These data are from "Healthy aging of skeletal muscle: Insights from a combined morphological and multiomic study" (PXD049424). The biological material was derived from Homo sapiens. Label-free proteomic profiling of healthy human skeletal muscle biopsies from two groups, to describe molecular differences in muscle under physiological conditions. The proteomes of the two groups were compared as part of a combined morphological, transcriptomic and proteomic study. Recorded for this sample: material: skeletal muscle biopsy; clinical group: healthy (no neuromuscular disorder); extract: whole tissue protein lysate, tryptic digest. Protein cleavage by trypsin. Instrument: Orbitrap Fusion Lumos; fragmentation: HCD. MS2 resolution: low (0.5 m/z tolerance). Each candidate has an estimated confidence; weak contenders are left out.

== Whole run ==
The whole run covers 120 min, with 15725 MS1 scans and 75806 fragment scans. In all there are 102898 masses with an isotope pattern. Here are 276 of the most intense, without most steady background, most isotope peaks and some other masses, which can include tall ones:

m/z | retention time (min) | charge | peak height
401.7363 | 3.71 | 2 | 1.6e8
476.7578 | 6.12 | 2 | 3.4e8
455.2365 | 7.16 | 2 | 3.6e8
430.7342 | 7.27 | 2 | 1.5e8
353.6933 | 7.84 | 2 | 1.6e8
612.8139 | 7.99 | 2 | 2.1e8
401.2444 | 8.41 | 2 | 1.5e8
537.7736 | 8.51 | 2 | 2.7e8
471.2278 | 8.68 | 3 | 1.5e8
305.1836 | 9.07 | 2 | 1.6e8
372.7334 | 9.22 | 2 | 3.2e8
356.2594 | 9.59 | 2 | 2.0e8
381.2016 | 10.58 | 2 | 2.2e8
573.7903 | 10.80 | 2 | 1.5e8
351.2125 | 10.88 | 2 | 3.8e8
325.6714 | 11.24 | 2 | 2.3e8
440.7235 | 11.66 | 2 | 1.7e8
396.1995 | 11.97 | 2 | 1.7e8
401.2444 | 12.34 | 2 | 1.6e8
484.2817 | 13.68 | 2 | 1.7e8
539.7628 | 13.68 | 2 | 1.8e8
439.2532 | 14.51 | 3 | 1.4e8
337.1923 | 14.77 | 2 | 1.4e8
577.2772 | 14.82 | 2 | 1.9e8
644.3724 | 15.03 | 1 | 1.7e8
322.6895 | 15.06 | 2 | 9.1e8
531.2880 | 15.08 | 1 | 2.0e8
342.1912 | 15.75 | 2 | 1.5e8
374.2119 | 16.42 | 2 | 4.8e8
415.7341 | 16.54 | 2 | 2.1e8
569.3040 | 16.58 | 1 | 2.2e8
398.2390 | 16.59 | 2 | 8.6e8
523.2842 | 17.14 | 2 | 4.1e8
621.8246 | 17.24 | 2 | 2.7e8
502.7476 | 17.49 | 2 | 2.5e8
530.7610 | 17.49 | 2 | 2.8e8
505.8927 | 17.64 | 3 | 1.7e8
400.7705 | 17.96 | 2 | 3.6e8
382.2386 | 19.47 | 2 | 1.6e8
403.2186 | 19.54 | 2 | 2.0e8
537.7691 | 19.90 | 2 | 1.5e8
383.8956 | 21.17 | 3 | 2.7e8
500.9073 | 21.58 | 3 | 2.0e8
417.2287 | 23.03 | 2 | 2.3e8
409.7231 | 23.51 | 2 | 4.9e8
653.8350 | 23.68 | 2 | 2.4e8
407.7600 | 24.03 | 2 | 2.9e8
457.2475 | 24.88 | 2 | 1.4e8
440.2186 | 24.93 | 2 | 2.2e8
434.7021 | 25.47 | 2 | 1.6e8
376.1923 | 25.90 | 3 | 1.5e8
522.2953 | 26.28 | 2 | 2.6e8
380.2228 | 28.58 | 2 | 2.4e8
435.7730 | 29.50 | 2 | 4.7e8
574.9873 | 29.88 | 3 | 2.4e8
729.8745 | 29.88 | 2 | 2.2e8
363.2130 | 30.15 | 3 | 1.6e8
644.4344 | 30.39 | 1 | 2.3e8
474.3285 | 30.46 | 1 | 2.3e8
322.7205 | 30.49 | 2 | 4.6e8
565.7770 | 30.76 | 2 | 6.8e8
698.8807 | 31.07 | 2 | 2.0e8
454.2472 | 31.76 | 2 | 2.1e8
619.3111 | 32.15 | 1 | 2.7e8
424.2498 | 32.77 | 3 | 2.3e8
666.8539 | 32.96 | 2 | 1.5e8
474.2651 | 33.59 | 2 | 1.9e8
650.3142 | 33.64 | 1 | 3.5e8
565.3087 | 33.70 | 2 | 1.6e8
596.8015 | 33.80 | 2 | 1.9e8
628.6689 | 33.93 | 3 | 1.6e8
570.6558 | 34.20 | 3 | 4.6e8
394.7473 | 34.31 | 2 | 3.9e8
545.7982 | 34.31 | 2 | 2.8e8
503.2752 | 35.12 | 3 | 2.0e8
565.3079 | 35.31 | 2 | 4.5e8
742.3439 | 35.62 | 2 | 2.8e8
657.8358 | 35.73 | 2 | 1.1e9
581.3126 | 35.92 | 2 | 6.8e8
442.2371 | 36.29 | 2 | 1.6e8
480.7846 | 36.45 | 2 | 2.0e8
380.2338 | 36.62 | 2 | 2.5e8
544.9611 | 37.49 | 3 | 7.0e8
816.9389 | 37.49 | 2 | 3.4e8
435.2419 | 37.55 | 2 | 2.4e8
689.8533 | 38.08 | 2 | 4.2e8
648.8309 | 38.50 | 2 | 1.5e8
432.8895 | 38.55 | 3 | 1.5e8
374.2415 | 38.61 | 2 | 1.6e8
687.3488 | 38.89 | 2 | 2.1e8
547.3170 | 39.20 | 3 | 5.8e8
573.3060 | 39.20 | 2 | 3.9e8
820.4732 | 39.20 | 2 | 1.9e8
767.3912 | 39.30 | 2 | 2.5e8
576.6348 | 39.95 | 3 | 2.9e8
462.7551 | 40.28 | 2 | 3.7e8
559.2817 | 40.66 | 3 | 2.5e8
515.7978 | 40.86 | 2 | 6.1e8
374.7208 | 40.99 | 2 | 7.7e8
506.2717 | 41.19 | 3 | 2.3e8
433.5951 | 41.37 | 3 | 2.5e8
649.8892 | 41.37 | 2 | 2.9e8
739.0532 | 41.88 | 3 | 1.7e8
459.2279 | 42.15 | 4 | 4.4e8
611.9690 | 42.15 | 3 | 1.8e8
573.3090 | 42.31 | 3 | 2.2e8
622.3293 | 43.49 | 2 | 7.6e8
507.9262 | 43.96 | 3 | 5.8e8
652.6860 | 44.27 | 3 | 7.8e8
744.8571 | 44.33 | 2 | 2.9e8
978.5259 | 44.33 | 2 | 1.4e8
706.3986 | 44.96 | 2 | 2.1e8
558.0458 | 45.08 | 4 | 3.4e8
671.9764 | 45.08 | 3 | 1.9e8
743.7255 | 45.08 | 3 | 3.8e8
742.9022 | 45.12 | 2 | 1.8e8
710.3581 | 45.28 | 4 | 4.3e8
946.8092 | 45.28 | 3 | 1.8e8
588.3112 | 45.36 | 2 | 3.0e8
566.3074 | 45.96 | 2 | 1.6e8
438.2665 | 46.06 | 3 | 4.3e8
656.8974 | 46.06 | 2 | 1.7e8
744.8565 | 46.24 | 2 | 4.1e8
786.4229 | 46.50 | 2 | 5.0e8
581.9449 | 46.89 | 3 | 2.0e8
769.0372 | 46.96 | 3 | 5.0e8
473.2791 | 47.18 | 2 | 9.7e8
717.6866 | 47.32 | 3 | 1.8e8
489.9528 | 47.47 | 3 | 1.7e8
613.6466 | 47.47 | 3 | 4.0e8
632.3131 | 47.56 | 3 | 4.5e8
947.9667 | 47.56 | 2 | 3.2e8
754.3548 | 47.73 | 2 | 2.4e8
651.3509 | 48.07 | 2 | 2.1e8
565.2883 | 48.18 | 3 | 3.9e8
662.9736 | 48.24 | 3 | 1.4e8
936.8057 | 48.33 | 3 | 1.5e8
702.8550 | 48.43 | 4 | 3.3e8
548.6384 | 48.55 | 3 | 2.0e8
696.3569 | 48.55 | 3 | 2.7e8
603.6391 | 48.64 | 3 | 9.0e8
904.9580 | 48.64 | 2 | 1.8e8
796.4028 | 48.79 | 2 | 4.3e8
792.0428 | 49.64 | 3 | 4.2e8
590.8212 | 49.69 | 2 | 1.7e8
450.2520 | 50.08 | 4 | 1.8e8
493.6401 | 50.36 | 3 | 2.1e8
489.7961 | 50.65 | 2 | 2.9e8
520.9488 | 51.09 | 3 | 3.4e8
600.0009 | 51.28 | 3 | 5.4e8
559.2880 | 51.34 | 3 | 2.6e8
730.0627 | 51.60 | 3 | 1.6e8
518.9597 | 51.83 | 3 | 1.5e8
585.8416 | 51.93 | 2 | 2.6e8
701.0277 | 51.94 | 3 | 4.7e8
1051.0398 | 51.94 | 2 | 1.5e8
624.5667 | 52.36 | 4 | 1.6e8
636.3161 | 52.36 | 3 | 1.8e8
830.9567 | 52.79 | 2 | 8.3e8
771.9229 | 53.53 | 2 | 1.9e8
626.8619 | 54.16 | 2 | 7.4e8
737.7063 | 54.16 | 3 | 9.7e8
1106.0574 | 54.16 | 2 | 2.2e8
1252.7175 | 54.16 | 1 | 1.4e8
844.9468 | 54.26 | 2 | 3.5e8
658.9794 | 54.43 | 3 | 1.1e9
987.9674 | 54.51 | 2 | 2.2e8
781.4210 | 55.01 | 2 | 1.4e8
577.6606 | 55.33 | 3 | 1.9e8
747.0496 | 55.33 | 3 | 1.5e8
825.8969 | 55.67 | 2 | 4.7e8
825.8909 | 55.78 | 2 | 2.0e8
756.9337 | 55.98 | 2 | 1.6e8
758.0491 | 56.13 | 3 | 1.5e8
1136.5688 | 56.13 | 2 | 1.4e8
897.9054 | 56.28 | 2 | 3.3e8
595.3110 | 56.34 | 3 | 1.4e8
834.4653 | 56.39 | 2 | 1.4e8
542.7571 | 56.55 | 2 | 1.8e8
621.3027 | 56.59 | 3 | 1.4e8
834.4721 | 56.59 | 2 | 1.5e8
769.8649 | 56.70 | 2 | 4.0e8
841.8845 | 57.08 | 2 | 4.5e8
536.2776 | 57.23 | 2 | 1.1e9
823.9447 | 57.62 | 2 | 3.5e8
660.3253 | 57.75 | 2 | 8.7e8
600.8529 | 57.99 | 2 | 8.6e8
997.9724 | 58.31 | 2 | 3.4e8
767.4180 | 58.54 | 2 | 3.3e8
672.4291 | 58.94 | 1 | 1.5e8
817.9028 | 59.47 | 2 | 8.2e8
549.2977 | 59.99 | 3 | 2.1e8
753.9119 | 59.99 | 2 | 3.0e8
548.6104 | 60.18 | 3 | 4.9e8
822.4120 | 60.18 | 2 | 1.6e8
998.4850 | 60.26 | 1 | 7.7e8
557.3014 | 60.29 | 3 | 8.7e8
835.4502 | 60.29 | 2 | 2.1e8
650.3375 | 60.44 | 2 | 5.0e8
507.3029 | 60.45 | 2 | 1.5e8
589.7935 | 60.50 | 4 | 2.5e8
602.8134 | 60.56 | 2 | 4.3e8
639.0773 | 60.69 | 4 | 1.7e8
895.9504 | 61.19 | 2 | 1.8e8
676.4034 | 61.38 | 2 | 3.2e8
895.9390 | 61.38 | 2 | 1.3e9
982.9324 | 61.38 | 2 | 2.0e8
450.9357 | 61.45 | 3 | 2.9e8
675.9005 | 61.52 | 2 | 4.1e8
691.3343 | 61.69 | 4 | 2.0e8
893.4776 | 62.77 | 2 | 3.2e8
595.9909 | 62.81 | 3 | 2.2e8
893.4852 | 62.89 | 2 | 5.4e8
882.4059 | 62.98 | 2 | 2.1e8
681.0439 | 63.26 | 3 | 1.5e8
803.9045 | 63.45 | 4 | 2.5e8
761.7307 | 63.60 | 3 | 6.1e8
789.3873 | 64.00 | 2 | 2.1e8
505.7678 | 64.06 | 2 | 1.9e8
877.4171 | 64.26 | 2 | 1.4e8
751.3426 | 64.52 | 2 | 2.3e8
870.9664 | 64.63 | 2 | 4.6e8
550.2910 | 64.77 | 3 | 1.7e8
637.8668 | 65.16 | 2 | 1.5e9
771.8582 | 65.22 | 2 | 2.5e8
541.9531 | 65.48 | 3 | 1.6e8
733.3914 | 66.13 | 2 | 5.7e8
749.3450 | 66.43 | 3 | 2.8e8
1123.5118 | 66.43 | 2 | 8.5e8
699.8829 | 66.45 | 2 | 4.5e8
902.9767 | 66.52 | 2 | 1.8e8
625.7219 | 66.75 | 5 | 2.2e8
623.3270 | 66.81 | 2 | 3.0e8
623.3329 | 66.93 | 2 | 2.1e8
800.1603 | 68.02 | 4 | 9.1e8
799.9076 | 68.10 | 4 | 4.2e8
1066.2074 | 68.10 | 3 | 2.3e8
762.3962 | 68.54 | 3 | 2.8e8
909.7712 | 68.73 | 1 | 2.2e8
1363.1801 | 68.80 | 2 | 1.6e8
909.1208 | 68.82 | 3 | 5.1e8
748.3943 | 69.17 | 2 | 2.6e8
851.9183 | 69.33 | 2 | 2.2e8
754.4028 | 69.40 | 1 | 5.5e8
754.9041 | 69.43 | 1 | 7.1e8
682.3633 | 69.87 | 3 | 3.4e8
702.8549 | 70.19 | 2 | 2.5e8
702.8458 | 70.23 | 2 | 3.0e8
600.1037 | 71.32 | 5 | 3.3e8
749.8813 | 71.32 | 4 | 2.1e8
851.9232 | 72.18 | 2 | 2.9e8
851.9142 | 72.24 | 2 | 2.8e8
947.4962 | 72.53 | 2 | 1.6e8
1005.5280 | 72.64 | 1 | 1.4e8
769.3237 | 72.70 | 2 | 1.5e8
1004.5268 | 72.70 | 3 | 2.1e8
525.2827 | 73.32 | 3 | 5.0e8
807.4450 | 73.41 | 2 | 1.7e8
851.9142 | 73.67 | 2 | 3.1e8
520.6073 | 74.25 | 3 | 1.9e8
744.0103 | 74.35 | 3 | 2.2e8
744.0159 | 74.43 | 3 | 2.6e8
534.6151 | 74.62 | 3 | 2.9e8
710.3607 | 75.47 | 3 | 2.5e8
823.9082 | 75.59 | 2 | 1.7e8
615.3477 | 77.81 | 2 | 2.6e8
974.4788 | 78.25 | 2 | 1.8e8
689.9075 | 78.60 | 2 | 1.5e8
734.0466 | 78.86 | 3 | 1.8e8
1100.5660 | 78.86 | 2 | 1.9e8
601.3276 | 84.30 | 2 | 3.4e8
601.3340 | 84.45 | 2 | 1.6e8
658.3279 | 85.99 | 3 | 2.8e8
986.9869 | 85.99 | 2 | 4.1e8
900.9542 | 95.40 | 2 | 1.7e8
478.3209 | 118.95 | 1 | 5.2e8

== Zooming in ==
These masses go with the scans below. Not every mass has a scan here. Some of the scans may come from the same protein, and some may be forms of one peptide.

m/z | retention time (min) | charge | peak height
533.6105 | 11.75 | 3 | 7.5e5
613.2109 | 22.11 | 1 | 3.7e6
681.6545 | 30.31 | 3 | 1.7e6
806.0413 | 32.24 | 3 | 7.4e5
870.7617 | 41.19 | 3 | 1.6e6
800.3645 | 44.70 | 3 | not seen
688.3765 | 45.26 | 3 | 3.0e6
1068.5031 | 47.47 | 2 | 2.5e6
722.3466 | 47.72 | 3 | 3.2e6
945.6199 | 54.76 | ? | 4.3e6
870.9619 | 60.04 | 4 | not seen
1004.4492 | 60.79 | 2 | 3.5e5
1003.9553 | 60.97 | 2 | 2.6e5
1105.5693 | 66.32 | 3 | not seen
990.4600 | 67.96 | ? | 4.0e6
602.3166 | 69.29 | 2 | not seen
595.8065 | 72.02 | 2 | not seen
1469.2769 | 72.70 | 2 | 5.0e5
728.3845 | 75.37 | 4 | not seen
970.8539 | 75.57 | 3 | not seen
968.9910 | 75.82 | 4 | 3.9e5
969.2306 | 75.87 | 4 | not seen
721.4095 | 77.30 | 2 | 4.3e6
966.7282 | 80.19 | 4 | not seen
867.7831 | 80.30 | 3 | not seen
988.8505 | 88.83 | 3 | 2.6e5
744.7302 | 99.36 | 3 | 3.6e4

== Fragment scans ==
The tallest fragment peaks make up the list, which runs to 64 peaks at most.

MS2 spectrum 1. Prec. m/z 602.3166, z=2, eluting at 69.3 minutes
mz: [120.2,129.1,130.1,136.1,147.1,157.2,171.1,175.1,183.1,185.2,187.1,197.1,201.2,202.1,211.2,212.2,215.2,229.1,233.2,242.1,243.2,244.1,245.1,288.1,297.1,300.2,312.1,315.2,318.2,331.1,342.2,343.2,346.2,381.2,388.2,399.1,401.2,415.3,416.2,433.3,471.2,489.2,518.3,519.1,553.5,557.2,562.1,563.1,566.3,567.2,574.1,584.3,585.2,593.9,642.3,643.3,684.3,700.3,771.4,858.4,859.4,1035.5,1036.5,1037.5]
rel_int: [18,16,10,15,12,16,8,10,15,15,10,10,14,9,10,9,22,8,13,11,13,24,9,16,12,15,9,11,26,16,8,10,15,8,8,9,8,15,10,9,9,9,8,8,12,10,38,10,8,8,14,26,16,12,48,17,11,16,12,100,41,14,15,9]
Proposed peptide: [+27.9949]-FGISEPLTSPK (prob. 0.85)
Protein: Titin (TTN, Q8WZ42)
Assignments: [(147.1, "y1"), (233.2, "b2"), (244.1, "y2"), (318.2, "a3"), (331.1, "y3"), (346.2, "b3"), (415.3, "b4-H2O or y4-NH3"), (433.3, "b4"), (562.1, "b5"), (563.1, "b5 isotope"), (642.3, "y6"), (643.3, "y6 isotope"), (771.4, "y7"), (858.4, "y8"), (859.4, "y8 isotope")]

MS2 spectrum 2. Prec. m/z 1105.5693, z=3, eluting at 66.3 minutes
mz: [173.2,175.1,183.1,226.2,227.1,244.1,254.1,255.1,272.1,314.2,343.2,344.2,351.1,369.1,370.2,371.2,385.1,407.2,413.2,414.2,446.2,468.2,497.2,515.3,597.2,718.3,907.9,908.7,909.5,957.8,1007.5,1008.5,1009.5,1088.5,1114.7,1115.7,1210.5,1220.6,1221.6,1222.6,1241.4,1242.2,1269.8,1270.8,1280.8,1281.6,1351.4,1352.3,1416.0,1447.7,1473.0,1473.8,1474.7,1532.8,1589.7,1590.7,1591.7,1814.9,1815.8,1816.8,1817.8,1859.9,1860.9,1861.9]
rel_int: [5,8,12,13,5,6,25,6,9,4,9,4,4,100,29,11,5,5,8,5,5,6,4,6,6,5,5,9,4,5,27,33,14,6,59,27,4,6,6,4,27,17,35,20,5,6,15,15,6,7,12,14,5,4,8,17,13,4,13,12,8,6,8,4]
Proposed peptide: no peptide assigned

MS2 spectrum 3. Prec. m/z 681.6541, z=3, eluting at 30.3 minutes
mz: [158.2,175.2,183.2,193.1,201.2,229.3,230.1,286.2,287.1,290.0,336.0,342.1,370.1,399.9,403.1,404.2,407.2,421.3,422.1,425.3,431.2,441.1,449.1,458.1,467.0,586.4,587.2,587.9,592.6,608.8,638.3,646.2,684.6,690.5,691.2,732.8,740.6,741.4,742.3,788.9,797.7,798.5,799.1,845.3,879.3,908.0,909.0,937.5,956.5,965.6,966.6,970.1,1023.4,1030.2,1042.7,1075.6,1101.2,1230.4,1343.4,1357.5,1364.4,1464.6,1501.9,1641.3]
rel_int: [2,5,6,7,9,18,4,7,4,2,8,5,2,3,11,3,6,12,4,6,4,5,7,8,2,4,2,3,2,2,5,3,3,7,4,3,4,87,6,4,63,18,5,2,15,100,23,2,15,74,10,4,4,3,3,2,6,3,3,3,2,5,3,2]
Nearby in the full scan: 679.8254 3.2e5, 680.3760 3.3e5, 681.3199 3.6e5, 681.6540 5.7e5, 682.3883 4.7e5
Proposed peptide: IDGYITSYREEEQ[+0.9840]PADR (prob. 0.85)
Protein: Titin (TTN, Q8WZ42)
Assignments: [(158.2, "y1-NH3"), (175.2, "y1"), (201.2, "a2"), (229.3, "b2"), (286.2, "b3"), (290.0, "y2"), (421.3, "a4"), (431.2, "b4-H2O"), (449.1, "b4"), (458.1, "y4"), (587.2, "y5"), (691.2, "y11++"), (741.4, "y12++"), (797.7, "y13++"), (845.3, "y7"), (879.3, "y14++"), (908.0, "y15++"), (956.5, "y16-H2O++ or y8-H2O"), (965.6, "y16++")]

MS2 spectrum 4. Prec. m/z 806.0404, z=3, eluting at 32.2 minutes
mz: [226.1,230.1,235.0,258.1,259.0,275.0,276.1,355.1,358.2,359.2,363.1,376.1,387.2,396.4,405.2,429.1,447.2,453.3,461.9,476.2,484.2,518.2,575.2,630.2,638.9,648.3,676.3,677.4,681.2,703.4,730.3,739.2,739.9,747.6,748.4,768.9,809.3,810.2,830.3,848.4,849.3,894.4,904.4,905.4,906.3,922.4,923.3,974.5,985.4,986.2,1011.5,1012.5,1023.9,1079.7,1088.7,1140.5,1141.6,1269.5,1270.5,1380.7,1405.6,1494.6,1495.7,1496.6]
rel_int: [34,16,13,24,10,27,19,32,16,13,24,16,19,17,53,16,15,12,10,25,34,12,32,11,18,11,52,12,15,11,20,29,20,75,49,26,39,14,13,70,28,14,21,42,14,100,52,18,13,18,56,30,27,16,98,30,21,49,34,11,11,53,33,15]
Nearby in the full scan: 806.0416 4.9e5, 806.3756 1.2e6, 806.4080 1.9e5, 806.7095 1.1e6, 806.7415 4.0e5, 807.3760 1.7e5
Proposed peptide: C[+57.0215]NTAPHQIPQEEYTATGLEEK (prob. 0.99)
Protein: Titin (TTN, Q8WZ42)
Assignments: [(258.1, "y2-H2O or b2-NH3"), (275.0, "b2"), (276.1, "y2"), (358.2, "b3-H2O"), (376.1, "b3"), (387.2, "y3-H2O"), (405.2, "y3"), (429.1, "b4-H2O"), (447.2, "b4"), (461.9, "b8++"), (518.2, "y4"), (575.2, "y5"), (630.2, "b11-NH3++ or b11-H2O++"), (638.9, "b11++"), (676.3, "y6"), (677.4, "y6 isotope"), (681.2, "b6"), (703.4, "b12++"), (730.3, "y7-NH3"), (747.6, "y13++ or y7"), (809.3, "b7"), (810.2, "b7 isotope"), (830.3, "y8-H2O"), (848.4, "y8"), (849.3, "y8 isotope"), (894.4, "a8"), (904.4, "b8-H2O"), (905.4, "b8-NH3"), (906.3, "b8-NH3 isotope"), (922.4, "b8"), (923.3, "b8 isotope"), (985.4, "y17++"), (1011.5, "y9"), (1012.5, "y9 isotope"), (1140.5, "y10"), (1141.6, "y10 isotope"), (1269.5, "y11"), (1270.5, "y11 isotope"), (1405.6, "b12"), (1494.6, "y13"), (1495.7, "y13 isotope")]

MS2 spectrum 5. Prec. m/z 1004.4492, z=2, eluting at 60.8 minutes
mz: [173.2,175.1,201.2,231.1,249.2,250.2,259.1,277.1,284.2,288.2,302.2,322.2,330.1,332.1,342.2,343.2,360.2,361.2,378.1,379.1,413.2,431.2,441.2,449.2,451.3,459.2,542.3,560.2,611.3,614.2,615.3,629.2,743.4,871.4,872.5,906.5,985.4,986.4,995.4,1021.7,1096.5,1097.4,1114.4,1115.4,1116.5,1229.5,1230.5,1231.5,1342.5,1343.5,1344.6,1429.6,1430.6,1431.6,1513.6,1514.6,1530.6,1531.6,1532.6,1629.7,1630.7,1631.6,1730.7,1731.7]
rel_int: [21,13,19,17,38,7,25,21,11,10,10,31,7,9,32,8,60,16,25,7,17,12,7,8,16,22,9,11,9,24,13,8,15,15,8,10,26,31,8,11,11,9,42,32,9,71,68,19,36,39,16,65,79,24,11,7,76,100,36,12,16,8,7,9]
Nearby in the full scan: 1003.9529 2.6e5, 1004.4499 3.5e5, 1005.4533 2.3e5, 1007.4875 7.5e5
Proposed peptide: EFTVTSLDENQEYEFR picked at isotope +1 (prob. 0.45) or EFTVTSLDEN[+0.9840]QEYEFR (prob. 0.25) or EFTVTSLDENQ[+0.9840]EYEFR (prob. 0.05)
Protein: Titin (TTN, Q8WZ42), if the peptide is right
Assignments, taking the likeliest candidate: [(175.1, "y1"), (249.2, "a2"), (259.1, "b2-H2O"), (277.1, "b2"), (322.2, "y2"), (360.2, "b3-H2O"), (361.2, "b3-H2O isotope"), (378.1, "b3"), (379.1, "b3 isotope"), (449.2, "a4"), (451.3, "y3"), (459.2, "b4-H2O"), (560.2, "b5-H2O"), (614.2, "y4"), (615.3, "y4 isotope"), (743.4, "y5"), (871.4, "y6"), (872.5, "y6 isotope"), (985.4, "y7"), (1096.5, "y8-H2O"), (1114.4, "y8"), (1115.4, "y8 isotope"), (1229.5, "y9"), (1230.5, "y9 isotope"), (1342.5, "y10"), (1429.6, "y11"), (1513.6, "y12-NH3"), (1514.6, "y12-NH3 isotope"), (1530.6, "y12"), (1629.7, "y13"), (1730.7, "y14"), (1731.7, "y14 isotope")]

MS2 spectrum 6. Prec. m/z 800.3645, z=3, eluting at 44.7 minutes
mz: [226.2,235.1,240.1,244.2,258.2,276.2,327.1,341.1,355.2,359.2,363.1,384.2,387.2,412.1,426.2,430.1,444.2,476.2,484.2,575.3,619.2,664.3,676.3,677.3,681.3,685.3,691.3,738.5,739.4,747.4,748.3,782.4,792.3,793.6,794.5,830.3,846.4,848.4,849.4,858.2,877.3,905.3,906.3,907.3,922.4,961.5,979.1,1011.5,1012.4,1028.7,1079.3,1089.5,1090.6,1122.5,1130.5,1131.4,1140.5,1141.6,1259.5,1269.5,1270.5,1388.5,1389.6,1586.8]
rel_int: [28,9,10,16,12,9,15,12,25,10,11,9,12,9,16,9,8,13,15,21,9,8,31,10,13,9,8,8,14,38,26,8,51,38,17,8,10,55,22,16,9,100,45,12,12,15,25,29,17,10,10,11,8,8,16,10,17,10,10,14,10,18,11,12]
Proposed peptide: unknown

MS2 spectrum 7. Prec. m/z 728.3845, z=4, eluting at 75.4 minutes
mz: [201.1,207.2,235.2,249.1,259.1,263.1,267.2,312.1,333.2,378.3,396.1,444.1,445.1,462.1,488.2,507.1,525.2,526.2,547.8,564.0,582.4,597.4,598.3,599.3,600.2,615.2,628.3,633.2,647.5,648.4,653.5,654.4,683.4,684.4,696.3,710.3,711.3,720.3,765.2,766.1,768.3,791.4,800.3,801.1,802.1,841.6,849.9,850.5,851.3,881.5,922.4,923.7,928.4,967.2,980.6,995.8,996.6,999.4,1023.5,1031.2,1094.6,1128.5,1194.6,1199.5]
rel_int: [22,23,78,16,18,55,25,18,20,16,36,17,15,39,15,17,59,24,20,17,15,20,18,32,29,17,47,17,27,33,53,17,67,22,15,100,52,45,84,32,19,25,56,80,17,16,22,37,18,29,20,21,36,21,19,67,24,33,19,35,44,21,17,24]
Proposed peptide: YVVTATNTAGSFVAYATVNVLDKPGPVR (prob. 0.90)
Protein: Titin (TTN, Q8WZ42)
Assignments: [(235.2, "a2"), (263.1, "b2"), (525.2, "y5"), (526.2, "y5 isotope"), (547.8, "y10++"), (597.4, "y11++"), (653.5, "y6"), (654.4, "y6 isotope"), (765.2, "y14++"), (768.3, "y7"), (800.3, "y15++"), (849.9, "y16++"), (881.5, "y8"), (923.7, "y17++"), (967.2, "y18++"), (980.6, "y9"), (995.8, "y19++"), (1031.2, "y20++"), (1094.6, "y10"), (1194.6, "b12-H2O")]

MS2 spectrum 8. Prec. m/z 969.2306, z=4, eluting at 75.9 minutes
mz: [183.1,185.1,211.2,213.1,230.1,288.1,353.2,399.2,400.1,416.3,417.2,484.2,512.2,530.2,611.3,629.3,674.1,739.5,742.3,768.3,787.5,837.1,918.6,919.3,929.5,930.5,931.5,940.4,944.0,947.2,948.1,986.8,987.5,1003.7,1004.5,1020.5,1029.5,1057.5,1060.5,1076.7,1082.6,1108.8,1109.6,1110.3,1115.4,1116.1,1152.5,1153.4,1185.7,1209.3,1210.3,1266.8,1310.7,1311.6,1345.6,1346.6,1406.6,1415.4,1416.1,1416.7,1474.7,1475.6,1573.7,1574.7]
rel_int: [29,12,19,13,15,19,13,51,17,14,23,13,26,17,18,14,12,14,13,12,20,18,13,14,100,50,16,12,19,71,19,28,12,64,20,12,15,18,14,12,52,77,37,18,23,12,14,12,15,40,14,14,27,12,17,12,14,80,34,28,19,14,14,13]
Proposed peptide: ETADLVWTKPLSDGGSPILGYVVEC[+57.0215]QKPGTAQWNR picked at isotope +1 (prob. 0.30) or ETADLVWTKPLSDGGSPILGYVVEC[+57.0215]Q[+0.9840]KPGTAQWNR (prob. 0.15)
The extra dalton could be deamidation or an isotope peak.
Protein: Titin (TTN, Q8WZ42), if the peptide is right
Assignments, taking the likeliest candidate: [(213.1, "b2-H2O"), (399.2, "b4-H2O"), (400.1, "b4-H2O isotope"), (417.2, "b4"), (512.2, "b5-H2O"), (530.2, "b5"), (611.3, "b6-H2O"), (629.3, "b6"), (739.5, "y19+++"), (837.1, "y14++"), (918.6, "y15++"), (929.5, "y8"), (930.5, "y8 isotope"), (944.0, "y26+++"), (947.2, "y16++"), (986.8, "y27+++"), (1003.7, "y17++"), (1020.5, "y28+++"), (1057.5, "y9"), (1060.5, "y18++"), (1082.6, "y29+++"), (1108.8, "y19++"), (1115.4, "y30+++"), (1152.5, "y20++"), (1185.7, "y10"), (1209.3, "y22++"), (1266.8, "y23++"), (1345.6, "y11"), (1346.6, "y11 isotope"), (1415.4, "y26++"), (1474.7, "y12"), (1475.6, "y12 isotope"), (1573.7, "y13"), (1574.7, "y13 isotope")]

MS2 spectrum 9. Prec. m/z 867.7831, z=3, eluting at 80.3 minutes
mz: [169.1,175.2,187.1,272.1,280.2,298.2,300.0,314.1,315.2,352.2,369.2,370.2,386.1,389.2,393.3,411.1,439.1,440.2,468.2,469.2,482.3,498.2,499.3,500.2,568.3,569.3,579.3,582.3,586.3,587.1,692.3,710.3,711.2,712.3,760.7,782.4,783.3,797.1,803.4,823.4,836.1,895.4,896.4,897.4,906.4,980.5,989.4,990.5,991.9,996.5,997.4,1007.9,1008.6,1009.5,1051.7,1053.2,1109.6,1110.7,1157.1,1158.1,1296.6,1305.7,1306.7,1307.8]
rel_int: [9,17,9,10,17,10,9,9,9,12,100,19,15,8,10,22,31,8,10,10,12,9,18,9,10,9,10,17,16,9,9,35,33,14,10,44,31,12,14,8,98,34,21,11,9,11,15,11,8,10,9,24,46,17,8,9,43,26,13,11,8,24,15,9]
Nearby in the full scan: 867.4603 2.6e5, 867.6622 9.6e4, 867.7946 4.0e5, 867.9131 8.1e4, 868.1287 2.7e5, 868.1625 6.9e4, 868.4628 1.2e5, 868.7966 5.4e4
Proposed peptide: TAVN[+0.9840]ISPPSEPSDPVTILAENVPPR (prob. 0.15) or TAVNISPPSEPSDPVTILAENVPPR picked at isotope +1 (prob. 0.10) or TAVNISPPSEPSDPVTILAEN[+0.9840]VPPR (prob. 0.10)
Protein: Titin (TTN, Q8WZ42), if the peptide is right
Assignments, taking the likeliest candidate: [(175.2, "y1"), (272.1, "y2 or b3"), (352.2, "y3-NH3"), (369.2, "y3"), (468.2, "y4"), (482.3, "b5-H2O"), (582.3, "y5"), (782.4, "y7"), (895.4, "y8"), (896.4, "y8 isotope"), (1007.9, "y19++"), (1008.6, "y9"), (1009.5, "y9 isotope"), (1051.7, "y20++"), (1109.6, "y10"), (1110.7, "y10 isotope"), (1296.6, "b13"), (1305.7, "y12"), (1306.7, "y12 isotope")]

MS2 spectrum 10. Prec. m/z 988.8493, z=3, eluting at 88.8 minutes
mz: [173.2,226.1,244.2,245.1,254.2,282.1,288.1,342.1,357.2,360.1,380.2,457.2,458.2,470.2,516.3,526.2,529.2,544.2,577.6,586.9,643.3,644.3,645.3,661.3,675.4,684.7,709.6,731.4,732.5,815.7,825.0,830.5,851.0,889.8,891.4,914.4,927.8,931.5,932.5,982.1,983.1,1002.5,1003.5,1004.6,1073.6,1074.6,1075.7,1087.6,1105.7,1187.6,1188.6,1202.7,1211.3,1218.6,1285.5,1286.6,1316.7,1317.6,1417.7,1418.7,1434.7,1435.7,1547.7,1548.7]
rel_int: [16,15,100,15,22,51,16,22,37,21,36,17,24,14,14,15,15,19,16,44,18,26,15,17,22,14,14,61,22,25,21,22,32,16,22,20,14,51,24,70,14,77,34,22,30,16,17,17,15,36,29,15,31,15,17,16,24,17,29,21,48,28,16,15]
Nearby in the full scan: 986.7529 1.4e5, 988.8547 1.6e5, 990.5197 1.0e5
Proposed peptide: [+27.9949]-FSPPSPPGKPVVTDITENAATVSWTLPK (prob. 0.60) or FS[+27.9949]PPSPPGKPVVTDITENAATVSWTLPK (prob. 0.20)
The doubt is over which residue is modified.
Protein: Titin (TTN, Q8WZ42), if the peptide is right
Assignments, taking the likeliest candidate: [(226.1, "y2-H2O"), (244.2, "y2"), (342.1, "b3-H2O"), (357.2, "y3"), (360.1, "b3"), (457.2, "b4"), (458.2, "y4"), (516.3, "a5"), (526.2, "b5-H2O"), (544.2, "b5"), (644.3, "y5"), (709.6, "y13++ or b14-NH3++"), (731.4, "y6"), (732.5, "y6 isotope"), (825.0, "b16++"), (830.5, "y7"), (889.8, "b17++"), (914.4, "y8-NH3 or y17-H2O++"), (931.5, "y8"), (932.5, "y8 isotope"), (982.1, "b19++"), (1002.5, "y9"), (1003.5, "y9 isotope"), (1073.6, "y10"), (1074.6, "y10 isotope"), (1187.6, "y11"), (1188.6, "y11 isotope"), (1211.3, "y23++"), (1218.6, "b12"), (1316.7, "y12"), (1317.6, "y12 isotope"), (1417.7, "y13"), (1418.7, "y13 isotope"), (1434.7, "b14"), (1435.7, "b14 isotope"), (1547.7, "b15"), (1548.7, "b15 isotope")]

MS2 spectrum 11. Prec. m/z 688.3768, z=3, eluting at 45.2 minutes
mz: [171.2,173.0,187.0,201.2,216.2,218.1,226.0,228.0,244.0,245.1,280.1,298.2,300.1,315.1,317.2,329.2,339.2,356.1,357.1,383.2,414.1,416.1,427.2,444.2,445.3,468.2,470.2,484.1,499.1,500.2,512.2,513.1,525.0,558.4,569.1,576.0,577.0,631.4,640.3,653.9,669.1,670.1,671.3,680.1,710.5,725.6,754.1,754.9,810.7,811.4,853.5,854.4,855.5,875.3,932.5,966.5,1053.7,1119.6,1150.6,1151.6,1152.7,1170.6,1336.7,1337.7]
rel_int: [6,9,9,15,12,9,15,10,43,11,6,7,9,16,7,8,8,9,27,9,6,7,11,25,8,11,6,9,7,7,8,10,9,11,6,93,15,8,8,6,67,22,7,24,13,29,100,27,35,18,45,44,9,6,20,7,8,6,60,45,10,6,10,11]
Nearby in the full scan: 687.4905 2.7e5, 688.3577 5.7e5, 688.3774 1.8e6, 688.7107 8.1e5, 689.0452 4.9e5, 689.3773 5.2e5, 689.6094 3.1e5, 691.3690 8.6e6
Proposed peptide: AENEIGIGEPSLPSRPVVAK (prob. 0.99)
Protein: Titin (TTN, Q8WZ42)
Assignments: [(173.0, "a2"), (201.2, "b2 or y2-NH3"), (218.1, "y2"), (298.2, "b3-NH3"), (315.1, "b3"), (317.2, "y3"), (444.2, "b4"), (445.3, "b4 isotope"), (484.1, "y14+++ or y9++"), (513.1, "y5"), (576.0, "y11++"), (631.4, "y12-H2O++"), (640.3, "y12++"), (669.1, "y13++"), (725.6, "y14++"), (754.1, "y15++"), (810.7, "y16++"), (853.5, "y8"), (875.3, "y17++"), (932.5, "y18++"), (966.5, "y9"), (1053.7, "y10"), (1150.6, "y11"), (1151.6, "y11 isotope"), (1336.7, "y13")]

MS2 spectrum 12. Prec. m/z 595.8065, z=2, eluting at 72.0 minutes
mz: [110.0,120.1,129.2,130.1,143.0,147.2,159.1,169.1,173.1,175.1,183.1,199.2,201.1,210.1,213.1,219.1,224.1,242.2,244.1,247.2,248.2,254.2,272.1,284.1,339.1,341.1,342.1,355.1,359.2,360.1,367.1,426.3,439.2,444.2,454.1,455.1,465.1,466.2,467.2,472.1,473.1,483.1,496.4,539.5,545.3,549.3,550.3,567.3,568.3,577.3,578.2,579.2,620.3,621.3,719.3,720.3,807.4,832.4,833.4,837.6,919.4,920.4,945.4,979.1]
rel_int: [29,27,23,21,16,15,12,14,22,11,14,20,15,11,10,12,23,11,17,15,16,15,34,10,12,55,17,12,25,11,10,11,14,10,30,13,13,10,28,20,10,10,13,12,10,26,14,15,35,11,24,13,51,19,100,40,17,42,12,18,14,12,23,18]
Proposed peptide: [+27.9949]-GWSIVASDVTK (prob. 0.75)
Protein: Titin (TTN, Q8WZ42), if the peptide is right
Assignments: [(147.2, "y1"), (159.1, "imm. W"), (244.1, "a2"), (248.2, "y2"), (272.1, "b2"), (341.1, "b3-H2O"), (359.2, "b3"), (444.2, "a4 or y4-H2O"), (454.1, "b4-H2O"), (472.1, "b4"), (549.3, "y5"), (620.3, "y6"), (621.3, "y6 isotope"), (719.3, "y7"), (720.3, "y7 isotope"), (832.4, "y8"), (833.4, "y8 isotope"), (919.4, "y9")]

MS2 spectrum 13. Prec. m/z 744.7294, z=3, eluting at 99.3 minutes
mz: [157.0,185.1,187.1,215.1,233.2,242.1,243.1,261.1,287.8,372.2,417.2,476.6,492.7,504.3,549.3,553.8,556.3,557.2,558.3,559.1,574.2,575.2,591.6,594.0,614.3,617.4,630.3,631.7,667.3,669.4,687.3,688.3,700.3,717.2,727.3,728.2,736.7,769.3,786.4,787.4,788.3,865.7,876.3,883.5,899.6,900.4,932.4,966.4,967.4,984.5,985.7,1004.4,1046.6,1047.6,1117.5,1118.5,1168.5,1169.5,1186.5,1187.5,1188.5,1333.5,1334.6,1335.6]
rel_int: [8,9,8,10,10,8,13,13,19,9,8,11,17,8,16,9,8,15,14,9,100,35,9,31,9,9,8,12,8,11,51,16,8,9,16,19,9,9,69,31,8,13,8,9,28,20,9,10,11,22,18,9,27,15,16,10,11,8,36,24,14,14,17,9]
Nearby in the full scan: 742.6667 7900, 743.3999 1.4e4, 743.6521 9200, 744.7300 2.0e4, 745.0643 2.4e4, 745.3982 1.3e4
Proposed peptide: [+27.9949]-KGQVDLVDTMAFLVIPNSTR (prob. 0.65)
Protein: Titin (TTN, Q8WZ42), if the peptide is right
Assignments: [(157.0, "b1"), (287.8, "y5++"), (492.7, "b9++"), (549.3, "b10-H2O++"), (556.3, "b5"), (557.2, "y5-NH3"), (574.2, "y5"), (575.2, "y5 isotope"), (594.0, "b11++"), (667.3, "b12++"), (669.4, "b6"), (687.3, "y6"), (688.3, "y6 isotope"), (769.3, "y7-NH3"), (786.4, "y7"), (787.4, "y7 isotope"), (883.5, "b8"), (899.6, "y8"), (900.4, "y8 isotope"), (966.4, "b9-H2O"), (967.4, "b9-NH3"), (984.5, "b9"), (1046.6, "y9"), (1047.6, "y9 isotope"), (1117.5, "y10"), (1118.5, "y10 isotope"), (1168.5, "b11-H2O"), (1169.5, "b11-H2O isotope"), (1186.5, "b11"), (1187.5, "b11 isotope"), (1333.5, "b12")]

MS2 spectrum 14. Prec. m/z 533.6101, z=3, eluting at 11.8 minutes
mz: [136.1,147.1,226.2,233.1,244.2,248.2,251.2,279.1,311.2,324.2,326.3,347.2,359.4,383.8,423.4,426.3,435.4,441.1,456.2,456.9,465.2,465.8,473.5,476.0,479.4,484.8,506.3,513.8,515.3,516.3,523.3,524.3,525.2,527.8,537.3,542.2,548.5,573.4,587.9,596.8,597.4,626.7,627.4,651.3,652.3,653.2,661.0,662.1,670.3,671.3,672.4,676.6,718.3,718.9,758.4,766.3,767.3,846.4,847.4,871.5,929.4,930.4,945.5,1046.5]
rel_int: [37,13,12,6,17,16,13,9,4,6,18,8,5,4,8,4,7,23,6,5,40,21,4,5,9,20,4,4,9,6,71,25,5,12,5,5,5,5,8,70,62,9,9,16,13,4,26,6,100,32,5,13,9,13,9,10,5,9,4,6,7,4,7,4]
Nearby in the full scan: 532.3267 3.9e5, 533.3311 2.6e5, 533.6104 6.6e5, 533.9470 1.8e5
Proposed peptide: YDKPGRPDPPEVTK (prob. 0.99)
Protein: Titin (TTN, Q8WZ42)
Assignments: [(136.1, "imm. Y"), (147.1, "y1"), (248.2, "y2"), (251.2, "a2"), (279.1, "b2"), (347.2, "y3"), (359.4, "b6++"), (441.1, "y12+++"), (465.2, "b8++"), (513.8, "b9++"), (527.8, "parent-H2O+++"), (548.5, "y10++"), (573.4, "y5"), (596.8, "y11++"), (626.7, "b11++"), (661.0, "y12++"), (670.3, "y6"), (671.3, "y6 isotope"), (676.6, "b12++"), (929.4, "b8"), (930.4, "b8 isotope")]

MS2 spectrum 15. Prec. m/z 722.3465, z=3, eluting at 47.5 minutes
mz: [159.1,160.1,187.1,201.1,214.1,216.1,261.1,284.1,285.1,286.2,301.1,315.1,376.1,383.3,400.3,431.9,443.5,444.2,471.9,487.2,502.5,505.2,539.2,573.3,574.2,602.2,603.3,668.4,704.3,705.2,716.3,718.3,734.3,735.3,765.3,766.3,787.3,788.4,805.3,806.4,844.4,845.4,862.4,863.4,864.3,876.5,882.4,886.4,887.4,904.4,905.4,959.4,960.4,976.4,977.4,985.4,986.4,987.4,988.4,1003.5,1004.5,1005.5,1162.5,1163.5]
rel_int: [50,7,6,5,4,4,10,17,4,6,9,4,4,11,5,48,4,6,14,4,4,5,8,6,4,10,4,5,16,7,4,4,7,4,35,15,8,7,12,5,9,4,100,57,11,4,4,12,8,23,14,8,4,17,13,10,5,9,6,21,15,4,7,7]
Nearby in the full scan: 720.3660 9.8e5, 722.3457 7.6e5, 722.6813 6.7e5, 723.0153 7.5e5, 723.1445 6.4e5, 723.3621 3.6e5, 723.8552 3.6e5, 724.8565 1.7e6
Proposed peptide: VSKEEMTVVWNPPEYDGGK (prob. 0.99)
Protein: Titin (TTN, Q8WZ42)
Assignments: [(159.1, "imm. W"), (261.1, "y3"), (315.1, "b3"), (376.1, "y4"), (383.3, "y7++"), (431.9, "y8++"), (444.2, "b4"), (502.5, "b9++"), (539.2, "y5"), (573.3, "b5"), (668.4, "y6"), (704.3, "b6"), (705.2, "b6 isotope"), (765.3, "y7"), (766.3, "y7 isotope"), (787.3, "b7-H2O"), (805.3, "b7"), (806.4, "b7 isotope"), (844.4, "y8-H2O"), (862.4, "y8"), (863.4, "y8 isotope"), (876.5, "a8"), (886.4, "b8-H2O or b15-H2O++"), (904.4, "b8"), (905.4, "b8 isotope"), (959.4, "y9-NH3"), (960.4, "y9-NH3 isotope"), (976.4, "y9"), (977.4, "y9 isotope"), (985.4, "b9-H2O"), (1003.5, "b9"), (1004.5, "b9 isotope"), (1162.5, "y10")]

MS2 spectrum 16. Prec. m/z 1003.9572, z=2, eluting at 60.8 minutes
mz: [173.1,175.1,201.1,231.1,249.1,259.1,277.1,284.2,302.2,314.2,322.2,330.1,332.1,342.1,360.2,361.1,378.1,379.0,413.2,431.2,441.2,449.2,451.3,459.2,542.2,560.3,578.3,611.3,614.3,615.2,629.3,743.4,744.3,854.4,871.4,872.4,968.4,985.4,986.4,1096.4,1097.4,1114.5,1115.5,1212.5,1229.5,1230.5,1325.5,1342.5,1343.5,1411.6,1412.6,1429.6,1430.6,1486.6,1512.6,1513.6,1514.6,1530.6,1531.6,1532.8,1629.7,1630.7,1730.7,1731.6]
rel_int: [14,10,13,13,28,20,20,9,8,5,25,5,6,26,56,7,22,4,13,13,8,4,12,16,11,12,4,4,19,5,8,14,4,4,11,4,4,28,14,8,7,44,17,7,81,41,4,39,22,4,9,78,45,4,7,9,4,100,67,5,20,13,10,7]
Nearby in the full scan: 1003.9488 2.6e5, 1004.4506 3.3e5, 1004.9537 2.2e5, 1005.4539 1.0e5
Proposed peptide: EFTVTSLDENQEYEFR (prob. 0.99)
Protein: Titin (TTN, Q8WZ42)
Assignments: [(175.1, "y1"), (249.1, "a2"), (259.1, "b2-H2O"), (277.1, "b2"), (322.2, "y2"), (360.2, "b3-H2O"), (378.1, "b3"), (379.0, "b3 isotope"), (449.2, "a4"), (451.3, "y3"), (459.2, "b4-H2O"), (560.3, "b5-H2O"), (578.3, "b5"), (614.3, "y4"), (743.4, "y5"), (744.3, "y5 isotope"), (854.4, "y6-NH3"), (871.4, "y6"), (872.4, "y6 isotope"), (968.4, "y7-NH3"), (985.4, "y7"), (986.4, "y7 isotope"), (1096.4, "y8-H2O"), (1114.5, "y8"), (1115.5, "y8 isotope"), (1212.5, "y9-NH3"), (1229.5, "y9"), (1230.5, "y9 isotope"), (1325.5, "y10-NH3"), (1342.5, "y10"), (1343.5, "y10 isotope"), (1411.6, "y11-H2O"), (1412.6, "y11-NH3"), (1429.6, "y11"), (1430.6, "y11 isotope"), (1512.6, "y12-H2O"), (1513.6, "y12-NH3"), (1514.6, "y12-NH3 isotope"), (1530.6, "y12"), (1531.6, "y12 isotope"), (1629.7, "y13"), (1630.7, "y13 isotope"), (1730.7, "y14"), (1731.6, "y14 isotope")]

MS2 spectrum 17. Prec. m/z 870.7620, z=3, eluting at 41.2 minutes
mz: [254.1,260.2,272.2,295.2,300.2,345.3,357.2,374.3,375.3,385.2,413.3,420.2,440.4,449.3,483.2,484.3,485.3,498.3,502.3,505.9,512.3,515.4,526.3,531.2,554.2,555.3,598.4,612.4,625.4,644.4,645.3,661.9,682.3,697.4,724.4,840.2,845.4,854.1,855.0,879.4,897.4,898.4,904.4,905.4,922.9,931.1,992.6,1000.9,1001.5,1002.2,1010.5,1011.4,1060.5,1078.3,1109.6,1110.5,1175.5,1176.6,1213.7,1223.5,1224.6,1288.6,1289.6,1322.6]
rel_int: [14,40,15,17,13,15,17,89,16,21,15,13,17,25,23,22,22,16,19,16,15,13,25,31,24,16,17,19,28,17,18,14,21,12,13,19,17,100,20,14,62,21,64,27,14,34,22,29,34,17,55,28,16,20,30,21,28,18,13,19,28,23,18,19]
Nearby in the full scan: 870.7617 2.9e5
Proposed peptide: NSSGHAQGSAIVNVLDRPGPC[+47.9847]QNLK (prob. 0.85)
Protein: Titin (TTN, Q8WZ42)
Assignments: [(260.2, "y2"), (357.2, "y3-NH3"), (374.3, "y3"), (375.3, "y3 isotope"), (449.3, "b10++"), (483.2, "b5"), (502.3, "y4"), (505.9, "b11++"), (526.3, "a6"), (554.2, "b6"), (612.4, "b13++"), (661.9, "b14++"), (682.3, "b7"), (854.1, "b17++"), (879.4, "b10-H2O"), (897.4, "b10"), (898.4, "b10 isotope"), (904.4, "y8"), (905.4, "y8 isotope"), (931.1, "b19++"), (1010.5, "b11"), (1011.4, "b11 isotope"), (1060.5, "y9"), (1109.6, "b12"), (1110.5, "b12 isotope"), (1175.5, "y10"), (1176.6, "y10 isotope"), (1223.5, "b13"), (1288.6, "y11"), (1289.6, "y11 isotope"), (1322.6, "b14")]

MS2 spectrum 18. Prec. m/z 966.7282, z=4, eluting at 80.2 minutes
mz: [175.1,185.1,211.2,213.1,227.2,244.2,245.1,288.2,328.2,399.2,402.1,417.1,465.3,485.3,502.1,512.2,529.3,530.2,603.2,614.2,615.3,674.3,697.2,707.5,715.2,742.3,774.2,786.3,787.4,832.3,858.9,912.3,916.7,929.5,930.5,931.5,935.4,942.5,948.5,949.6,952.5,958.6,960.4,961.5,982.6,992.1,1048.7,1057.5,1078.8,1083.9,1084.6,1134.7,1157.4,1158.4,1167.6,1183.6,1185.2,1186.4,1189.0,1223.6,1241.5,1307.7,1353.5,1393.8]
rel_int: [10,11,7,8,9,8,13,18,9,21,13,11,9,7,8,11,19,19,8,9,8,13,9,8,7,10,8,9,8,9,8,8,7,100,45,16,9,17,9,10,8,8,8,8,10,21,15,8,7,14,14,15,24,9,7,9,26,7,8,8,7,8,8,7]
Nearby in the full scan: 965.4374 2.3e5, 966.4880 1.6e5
Proposed peptide: ETADLVWTKPLSDGGSPILGYVVEC[+47.9847]QKPGTAQWNR (prob. 0.35)
Protein: Titin (TTN, Q8WZ42), if the peptide is right
Assignments: [(175.1, "y1"), (213.1, "b2-H2O"), (417.1, "b4"), (465.3, "y8++"), (502.1, "a5"), (512.2, "b5-H2O"), (529.3, "y9++"), (530.2, "b5"), (603.2, "y4"), (674.3, "y5"), (786.3, "b15++"), (832.3, "y7"), (912.3, "y8-NH3"), (929.5, "y8"), (930.5, "y8 isotope"), (942.5, "y16++"), (1057.5, "y9")]

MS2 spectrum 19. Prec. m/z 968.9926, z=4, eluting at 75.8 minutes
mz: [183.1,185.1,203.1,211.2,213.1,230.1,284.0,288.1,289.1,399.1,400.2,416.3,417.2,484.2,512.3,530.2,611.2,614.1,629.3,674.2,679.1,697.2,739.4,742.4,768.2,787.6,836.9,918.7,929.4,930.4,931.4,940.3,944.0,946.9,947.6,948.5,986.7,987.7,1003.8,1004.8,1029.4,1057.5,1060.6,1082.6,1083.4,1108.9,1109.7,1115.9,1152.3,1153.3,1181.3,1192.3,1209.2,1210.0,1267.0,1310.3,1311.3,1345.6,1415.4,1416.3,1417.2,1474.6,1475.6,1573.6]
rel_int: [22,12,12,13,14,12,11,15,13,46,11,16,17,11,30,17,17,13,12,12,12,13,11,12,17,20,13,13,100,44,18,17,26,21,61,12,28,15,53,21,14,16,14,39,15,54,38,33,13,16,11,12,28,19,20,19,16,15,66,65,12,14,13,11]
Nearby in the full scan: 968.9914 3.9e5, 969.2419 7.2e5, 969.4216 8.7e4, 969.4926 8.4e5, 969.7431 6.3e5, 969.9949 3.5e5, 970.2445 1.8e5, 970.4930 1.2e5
Proposed peptide: ETADLVWTKPLSDGGSPILGYVVEC[+57.0215]QKPGTAQWNR (prob. 0.99)
Protein: Titin (TTN, Q8WZ42)
Assignments: [(203.1, "a2"), (213.1, "b2-H2O"), (399.1, "b4-H2O"), (400.2, "b4-H2O isotope"), (417.2, "b4"), (512.3, "b5-H2O"), (530.2, "b5"), (611.2, "b6-H2O"), (629.3, "b6"), (674.2, "y5"), (787.6, "y13++ or y21+++"), (836.9, "y14++"), (918.7, "y15++"), (929.4, "y8"), (930.4, "y8 isotope"), (944.0, "y26+++"), (986.7, "y27+++"), (1003.8, "y17++"), (1057.5, "y9"), (1082.6, "y29+++"), (1108.9, "y19++"), (1152.3, "y20++"), (1153.3, "y31+++"), (1209.2, "y22++"), (1267.0, "y23++"), (1310.3, "y24++"), (1345.6, "y11"), (1415.4, "y26++"), (1474.6, "y12"), (1475.6, "y12 isotope"), (1573.6, "y13")]

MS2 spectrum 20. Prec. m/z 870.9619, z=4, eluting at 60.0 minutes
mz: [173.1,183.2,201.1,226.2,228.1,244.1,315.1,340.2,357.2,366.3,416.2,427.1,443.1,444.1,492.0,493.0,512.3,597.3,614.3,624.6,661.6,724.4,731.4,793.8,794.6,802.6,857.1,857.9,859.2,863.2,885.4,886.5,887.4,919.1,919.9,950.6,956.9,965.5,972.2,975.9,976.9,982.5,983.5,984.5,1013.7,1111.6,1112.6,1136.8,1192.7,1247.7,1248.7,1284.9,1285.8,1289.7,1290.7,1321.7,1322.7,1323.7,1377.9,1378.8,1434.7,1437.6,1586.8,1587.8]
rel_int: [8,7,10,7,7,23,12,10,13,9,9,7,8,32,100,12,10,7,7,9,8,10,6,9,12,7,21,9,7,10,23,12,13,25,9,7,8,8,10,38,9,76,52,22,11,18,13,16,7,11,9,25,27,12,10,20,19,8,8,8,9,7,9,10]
Compared with scan 11, the neutral mass is about 1417.71 Da heavier. Recurring here: that scan's b3 and b4. Moved by the same mass, divided by the ion's charge: scan 11's y11++ to 1284.9 (y24++ here), y13++ to 1377.9 (y26++ here), y14++ to 1434.7 (y27++ here).
Proposed peptide: AENEIGIGEPSLPSRPVVAKDPIEPPGPPTNFR (prob. 0.90)
Protein: Titin (TTN, Q8WZ42)
Assignments: [(173.1, "a2"), (183.2, "b2-H2O"), (201.1, "b2"), (315.1, "b3"), (366.3, "y6++"), (416.2, "a4"), (427.1, "b4-NH3"), (443.1, "y8++"), (444.1, "b4"), (492.0, "y9++"), (597.3, "b6-NH3"), (614.3, "b6"), (661.6, "y12++"), (731.4, "y6"), (857.1, "y24+++"), (885.4, "y8"), (886.5, "y8 isotope"), (919.1, "y26+++"), (965.5, "y9-NH3"), (975.9, "y28+++"), (982.5, "y9"), (983.5, "y9 isotope"), (1111.6, "y10"), (1112.6, "y10 isotope"), (1284.9, "y24++"), (1289.7, "b13-H2O or b25-H2O++"), (1321.7, "y12"), (1322.7, "y12 isotope"), (1377.9, "y26++"), (1434.7, "y27++")]

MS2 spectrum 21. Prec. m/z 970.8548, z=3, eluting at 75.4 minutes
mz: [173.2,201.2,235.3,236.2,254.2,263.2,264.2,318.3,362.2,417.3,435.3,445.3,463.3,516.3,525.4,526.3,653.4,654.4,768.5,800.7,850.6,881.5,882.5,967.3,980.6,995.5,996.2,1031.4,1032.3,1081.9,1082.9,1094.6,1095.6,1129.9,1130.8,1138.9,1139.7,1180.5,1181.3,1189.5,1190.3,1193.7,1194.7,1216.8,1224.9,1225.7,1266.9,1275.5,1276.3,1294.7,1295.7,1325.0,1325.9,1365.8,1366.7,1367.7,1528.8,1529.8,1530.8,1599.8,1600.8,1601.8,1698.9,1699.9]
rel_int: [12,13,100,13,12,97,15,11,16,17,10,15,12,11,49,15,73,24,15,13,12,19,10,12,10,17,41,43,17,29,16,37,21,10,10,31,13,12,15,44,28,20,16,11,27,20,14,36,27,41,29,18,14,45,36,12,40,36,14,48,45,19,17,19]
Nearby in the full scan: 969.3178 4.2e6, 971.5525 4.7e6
Same neutral mass as scan 7, in a different charge state and at about the same time. The peaks in common include that scan's y7, y8, y9, y10, y15++, y18++, y19++ and y20++.
Proposed peptide: YVVTATNTAGSFVAYATVNVLDKPGPVR (prob. 0.99)
Protein: Titin (TTN, Q8WZ42)
Assignments: [(235.3, "a2"), (263.2, "b2 or y5++"), (318.3, "b6++ or y6-H2O++"), (362.2, "b3"), (435.3, "a4"), (445.3, "b4-H2O"), (463.3, "b4"), (516.3, "b5-H2O"), (525.4, "y5"), (526.3, "y5 isotope"), (653.4, "y6"), (654.4, "y6 isotope"), (768.5, "y7"), (800.7, "y15++"), (881.5, "y8"), (882.5, "y8 isotope"), (967.3, "y18++"), (980.6, "y9"), (995.5, "y19++"), (1031.4, "y20++"), (1081.9, "y21++"), (1094.6, "y10"), (1095.6, "y10 isotope"), (1129.9, "b22++ or y22-H2O++"), (1138.9, "y22++"), (1189.5, "y23++"), (1193.7, "y11"), (1194.7, "y11 isotope"), (1224.9, "y24++"), (1275.5, "y25++"), (1294.7, "y12"), (1295.7, "y12 isotope"), (1325.0, "y26++"), (1365.8, "y13"), (1366.7, "y13 isotope"), (1528.8, "y14"), (1529.8, "y14 isotope"), (1599.8, "y15"), (1600.8, "y15 isotope"), (1698.9, "y16")]

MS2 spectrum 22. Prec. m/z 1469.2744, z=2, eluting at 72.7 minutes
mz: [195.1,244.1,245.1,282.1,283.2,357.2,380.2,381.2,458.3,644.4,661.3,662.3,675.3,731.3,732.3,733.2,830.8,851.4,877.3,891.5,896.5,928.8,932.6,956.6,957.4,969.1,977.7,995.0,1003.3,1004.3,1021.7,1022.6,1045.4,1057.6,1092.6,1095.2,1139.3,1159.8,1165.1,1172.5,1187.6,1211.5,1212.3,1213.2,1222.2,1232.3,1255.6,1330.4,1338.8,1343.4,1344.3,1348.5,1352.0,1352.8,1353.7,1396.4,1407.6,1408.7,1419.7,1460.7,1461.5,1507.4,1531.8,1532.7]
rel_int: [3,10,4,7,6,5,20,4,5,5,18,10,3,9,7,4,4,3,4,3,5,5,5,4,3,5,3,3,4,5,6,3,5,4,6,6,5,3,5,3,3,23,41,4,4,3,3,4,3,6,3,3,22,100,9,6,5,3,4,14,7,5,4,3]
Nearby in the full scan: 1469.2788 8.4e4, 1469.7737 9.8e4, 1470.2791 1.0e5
Proposed peptide: FSPPSPPGKPVVTDITENAATVSWTLPK picked at isotope +1 (prob. 0.30)
Protein: Titin (TTN, Q8WZ42), if the peptide is right
Assignments: [(244.1, "y2"), (357.2, "y3"), (458.3, "y4"), (644.4, "y5"), (731.3, "y6"), (877.3, "b9-H2O"), (1021.7, "y19++"), (1172.5, "b12-H2O"), (1187.6, "y11"), (1211.5, "y23++"), (1352.0, "y26++"), (1460.7, "parent-NH3++")]

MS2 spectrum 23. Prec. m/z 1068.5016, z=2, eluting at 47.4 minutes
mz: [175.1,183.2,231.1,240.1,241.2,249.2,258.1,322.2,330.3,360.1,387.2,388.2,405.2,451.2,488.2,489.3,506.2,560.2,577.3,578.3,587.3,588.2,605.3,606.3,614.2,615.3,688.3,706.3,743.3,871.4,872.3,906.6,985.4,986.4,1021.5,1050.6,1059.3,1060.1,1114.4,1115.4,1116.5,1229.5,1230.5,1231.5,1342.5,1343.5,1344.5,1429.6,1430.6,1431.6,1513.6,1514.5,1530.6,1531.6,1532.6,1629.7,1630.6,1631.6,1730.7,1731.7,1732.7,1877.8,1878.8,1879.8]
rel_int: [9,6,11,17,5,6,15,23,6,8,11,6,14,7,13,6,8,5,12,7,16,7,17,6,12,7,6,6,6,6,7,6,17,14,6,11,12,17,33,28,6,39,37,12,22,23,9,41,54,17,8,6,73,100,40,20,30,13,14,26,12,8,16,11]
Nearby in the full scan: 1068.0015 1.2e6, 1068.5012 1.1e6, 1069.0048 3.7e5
Proposed peptide: KEFTVTSLDENQEYEFR picked at isotope +1 (prob. 0.98)
Protein: Titin (TTN, Q8WZ42)
Assignments: [(175.1, "y1"), (240.1, "b2-H2O"), (258.1, "b2"), (322.2, "y2"), (387.2, "b3-H2O"), (405.2, "b3"), (451.2, "y3"), (488.2, "b4-H2O"), (506.2, "b4"), (577.3, "a5"), (587.3, "b5-H2O"), (605.3, "b5"), (606.3, "b5 isotope"), (614.2, "y4"), (688.3, "b6-H2O"), (706.3, "b6"), (743.3, "y5"), (871.4, "y6"), (906.6, "b8"), (985.4, "y7"), (1021.5, "b9"), (1114.4, "y8"), (1115.4, "y8 isotope"), (1229.5, "y9"), (1230.5, "y9 isotope"), (1342.5, "y10"), (1343.5, "y10 isotope"), (1429.6, "y11"), (1513.6, "y12-NH3"), (1514.5, "y12-NH3 isotope"), (1530.6, "y12"), (1629.7, "y13"), (1730.7, "y14"), (1877.8, "y15")]

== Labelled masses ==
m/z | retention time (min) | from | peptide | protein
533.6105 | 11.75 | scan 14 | YDKPGRPDPPEVTK | TTN
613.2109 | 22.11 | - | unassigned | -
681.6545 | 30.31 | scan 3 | IDGYITSYREEEQ[+0.9840]PADR | TTN
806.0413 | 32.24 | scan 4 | C[+57.0215]NTAPHQIPQEEYTATGLEEK | TTN
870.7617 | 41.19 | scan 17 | NSSGHAQGSAIVNVLDRPGPC[+47.9847]QNLK | TTN
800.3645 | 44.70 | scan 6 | unassigned | -
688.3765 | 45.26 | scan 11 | AENEIGIGEPSLPSRPVVAK | TTN
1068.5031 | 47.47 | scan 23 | KEFTVTSLDENQEYEFR picked at isotope +1 | TTN
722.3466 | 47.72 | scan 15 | VSKEEMTVVWNPPEYDGGK | TTN
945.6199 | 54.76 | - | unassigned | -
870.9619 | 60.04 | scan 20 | AENEIGIGEPSLPSRPVVAKDPIEPPGPPTNFR | TTN
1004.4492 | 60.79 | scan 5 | EFTVTSLDENQEYEFR picked at isotope +1 (only a guess) | TTN, if the peptide is right
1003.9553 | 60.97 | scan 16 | EFTVTSLDENQEYEFR | TTN
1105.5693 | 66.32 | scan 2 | unassigned | -
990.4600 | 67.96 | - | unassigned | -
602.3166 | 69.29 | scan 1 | [+27.9949]-FGISEPLTSPK | TTN
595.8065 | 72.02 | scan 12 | [+27.9949]-GWSIVASDVTK (uncertain) | TTN, if the peptide is right
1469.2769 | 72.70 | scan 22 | FSPPSPPGKPVVTDITENAATVSWTLPK picked at isotope +1 (only a guess) | TTN, if the peptide is right
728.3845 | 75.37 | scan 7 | YVVTATNTAGSFVAYATVNVLDKPGPVR | TTN
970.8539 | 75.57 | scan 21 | YVVTATNTAGSFVAYATVNVLDKPGPVR | TTN
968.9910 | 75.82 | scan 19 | ETADLVWTKPLSDGGSPILGYVVEC[+57.0215]QKPGTAQWNR | TTN
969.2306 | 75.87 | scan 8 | ETADLVWTKPLSDGGSPILGYVVEC[+57.0215]QKPGTAQWNR picked at isotope +1 (only a guess) | TTN, if the peptide is right
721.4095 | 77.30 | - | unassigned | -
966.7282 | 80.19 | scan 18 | ETADLVWTKPLSDGGSPILGYVVEC[+47.9847]QKPGTAQWNR (only a guess) | TTN, if the peptide is right
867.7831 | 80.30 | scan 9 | TAVN[+0.9840]ISPPSEPSDPVTILAENVPPR (only a guess) | TTN, if the peptide is right
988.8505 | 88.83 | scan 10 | [+27.9949]-FSPPSPPGKPVVTDITENAATVSWTLPK (uncertain) | TTN, if the peptide is right
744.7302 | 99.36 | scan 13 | [+27.9949]-KGQVDLVDTMAFLVIPNSTR (uncertain) | TTN, if the peptide is right

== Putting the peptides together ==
- Scans 1, 3, 4, 7, 11, 14, 15, 16, 17, 19, 20, 21 and 23: 12 peptides of Titin (TTN, Q8WZ42). These scans cover residues 18745-18779, 18912-18936, 19201-19228, 19320-19352, 19399-19431, 19487-19503, 19757-19773, 19999-20009 and 20166-20186 of its 34350 residues. Scans 5, 8, 9, 10, 12, 13, 18 and 22 may belong here too.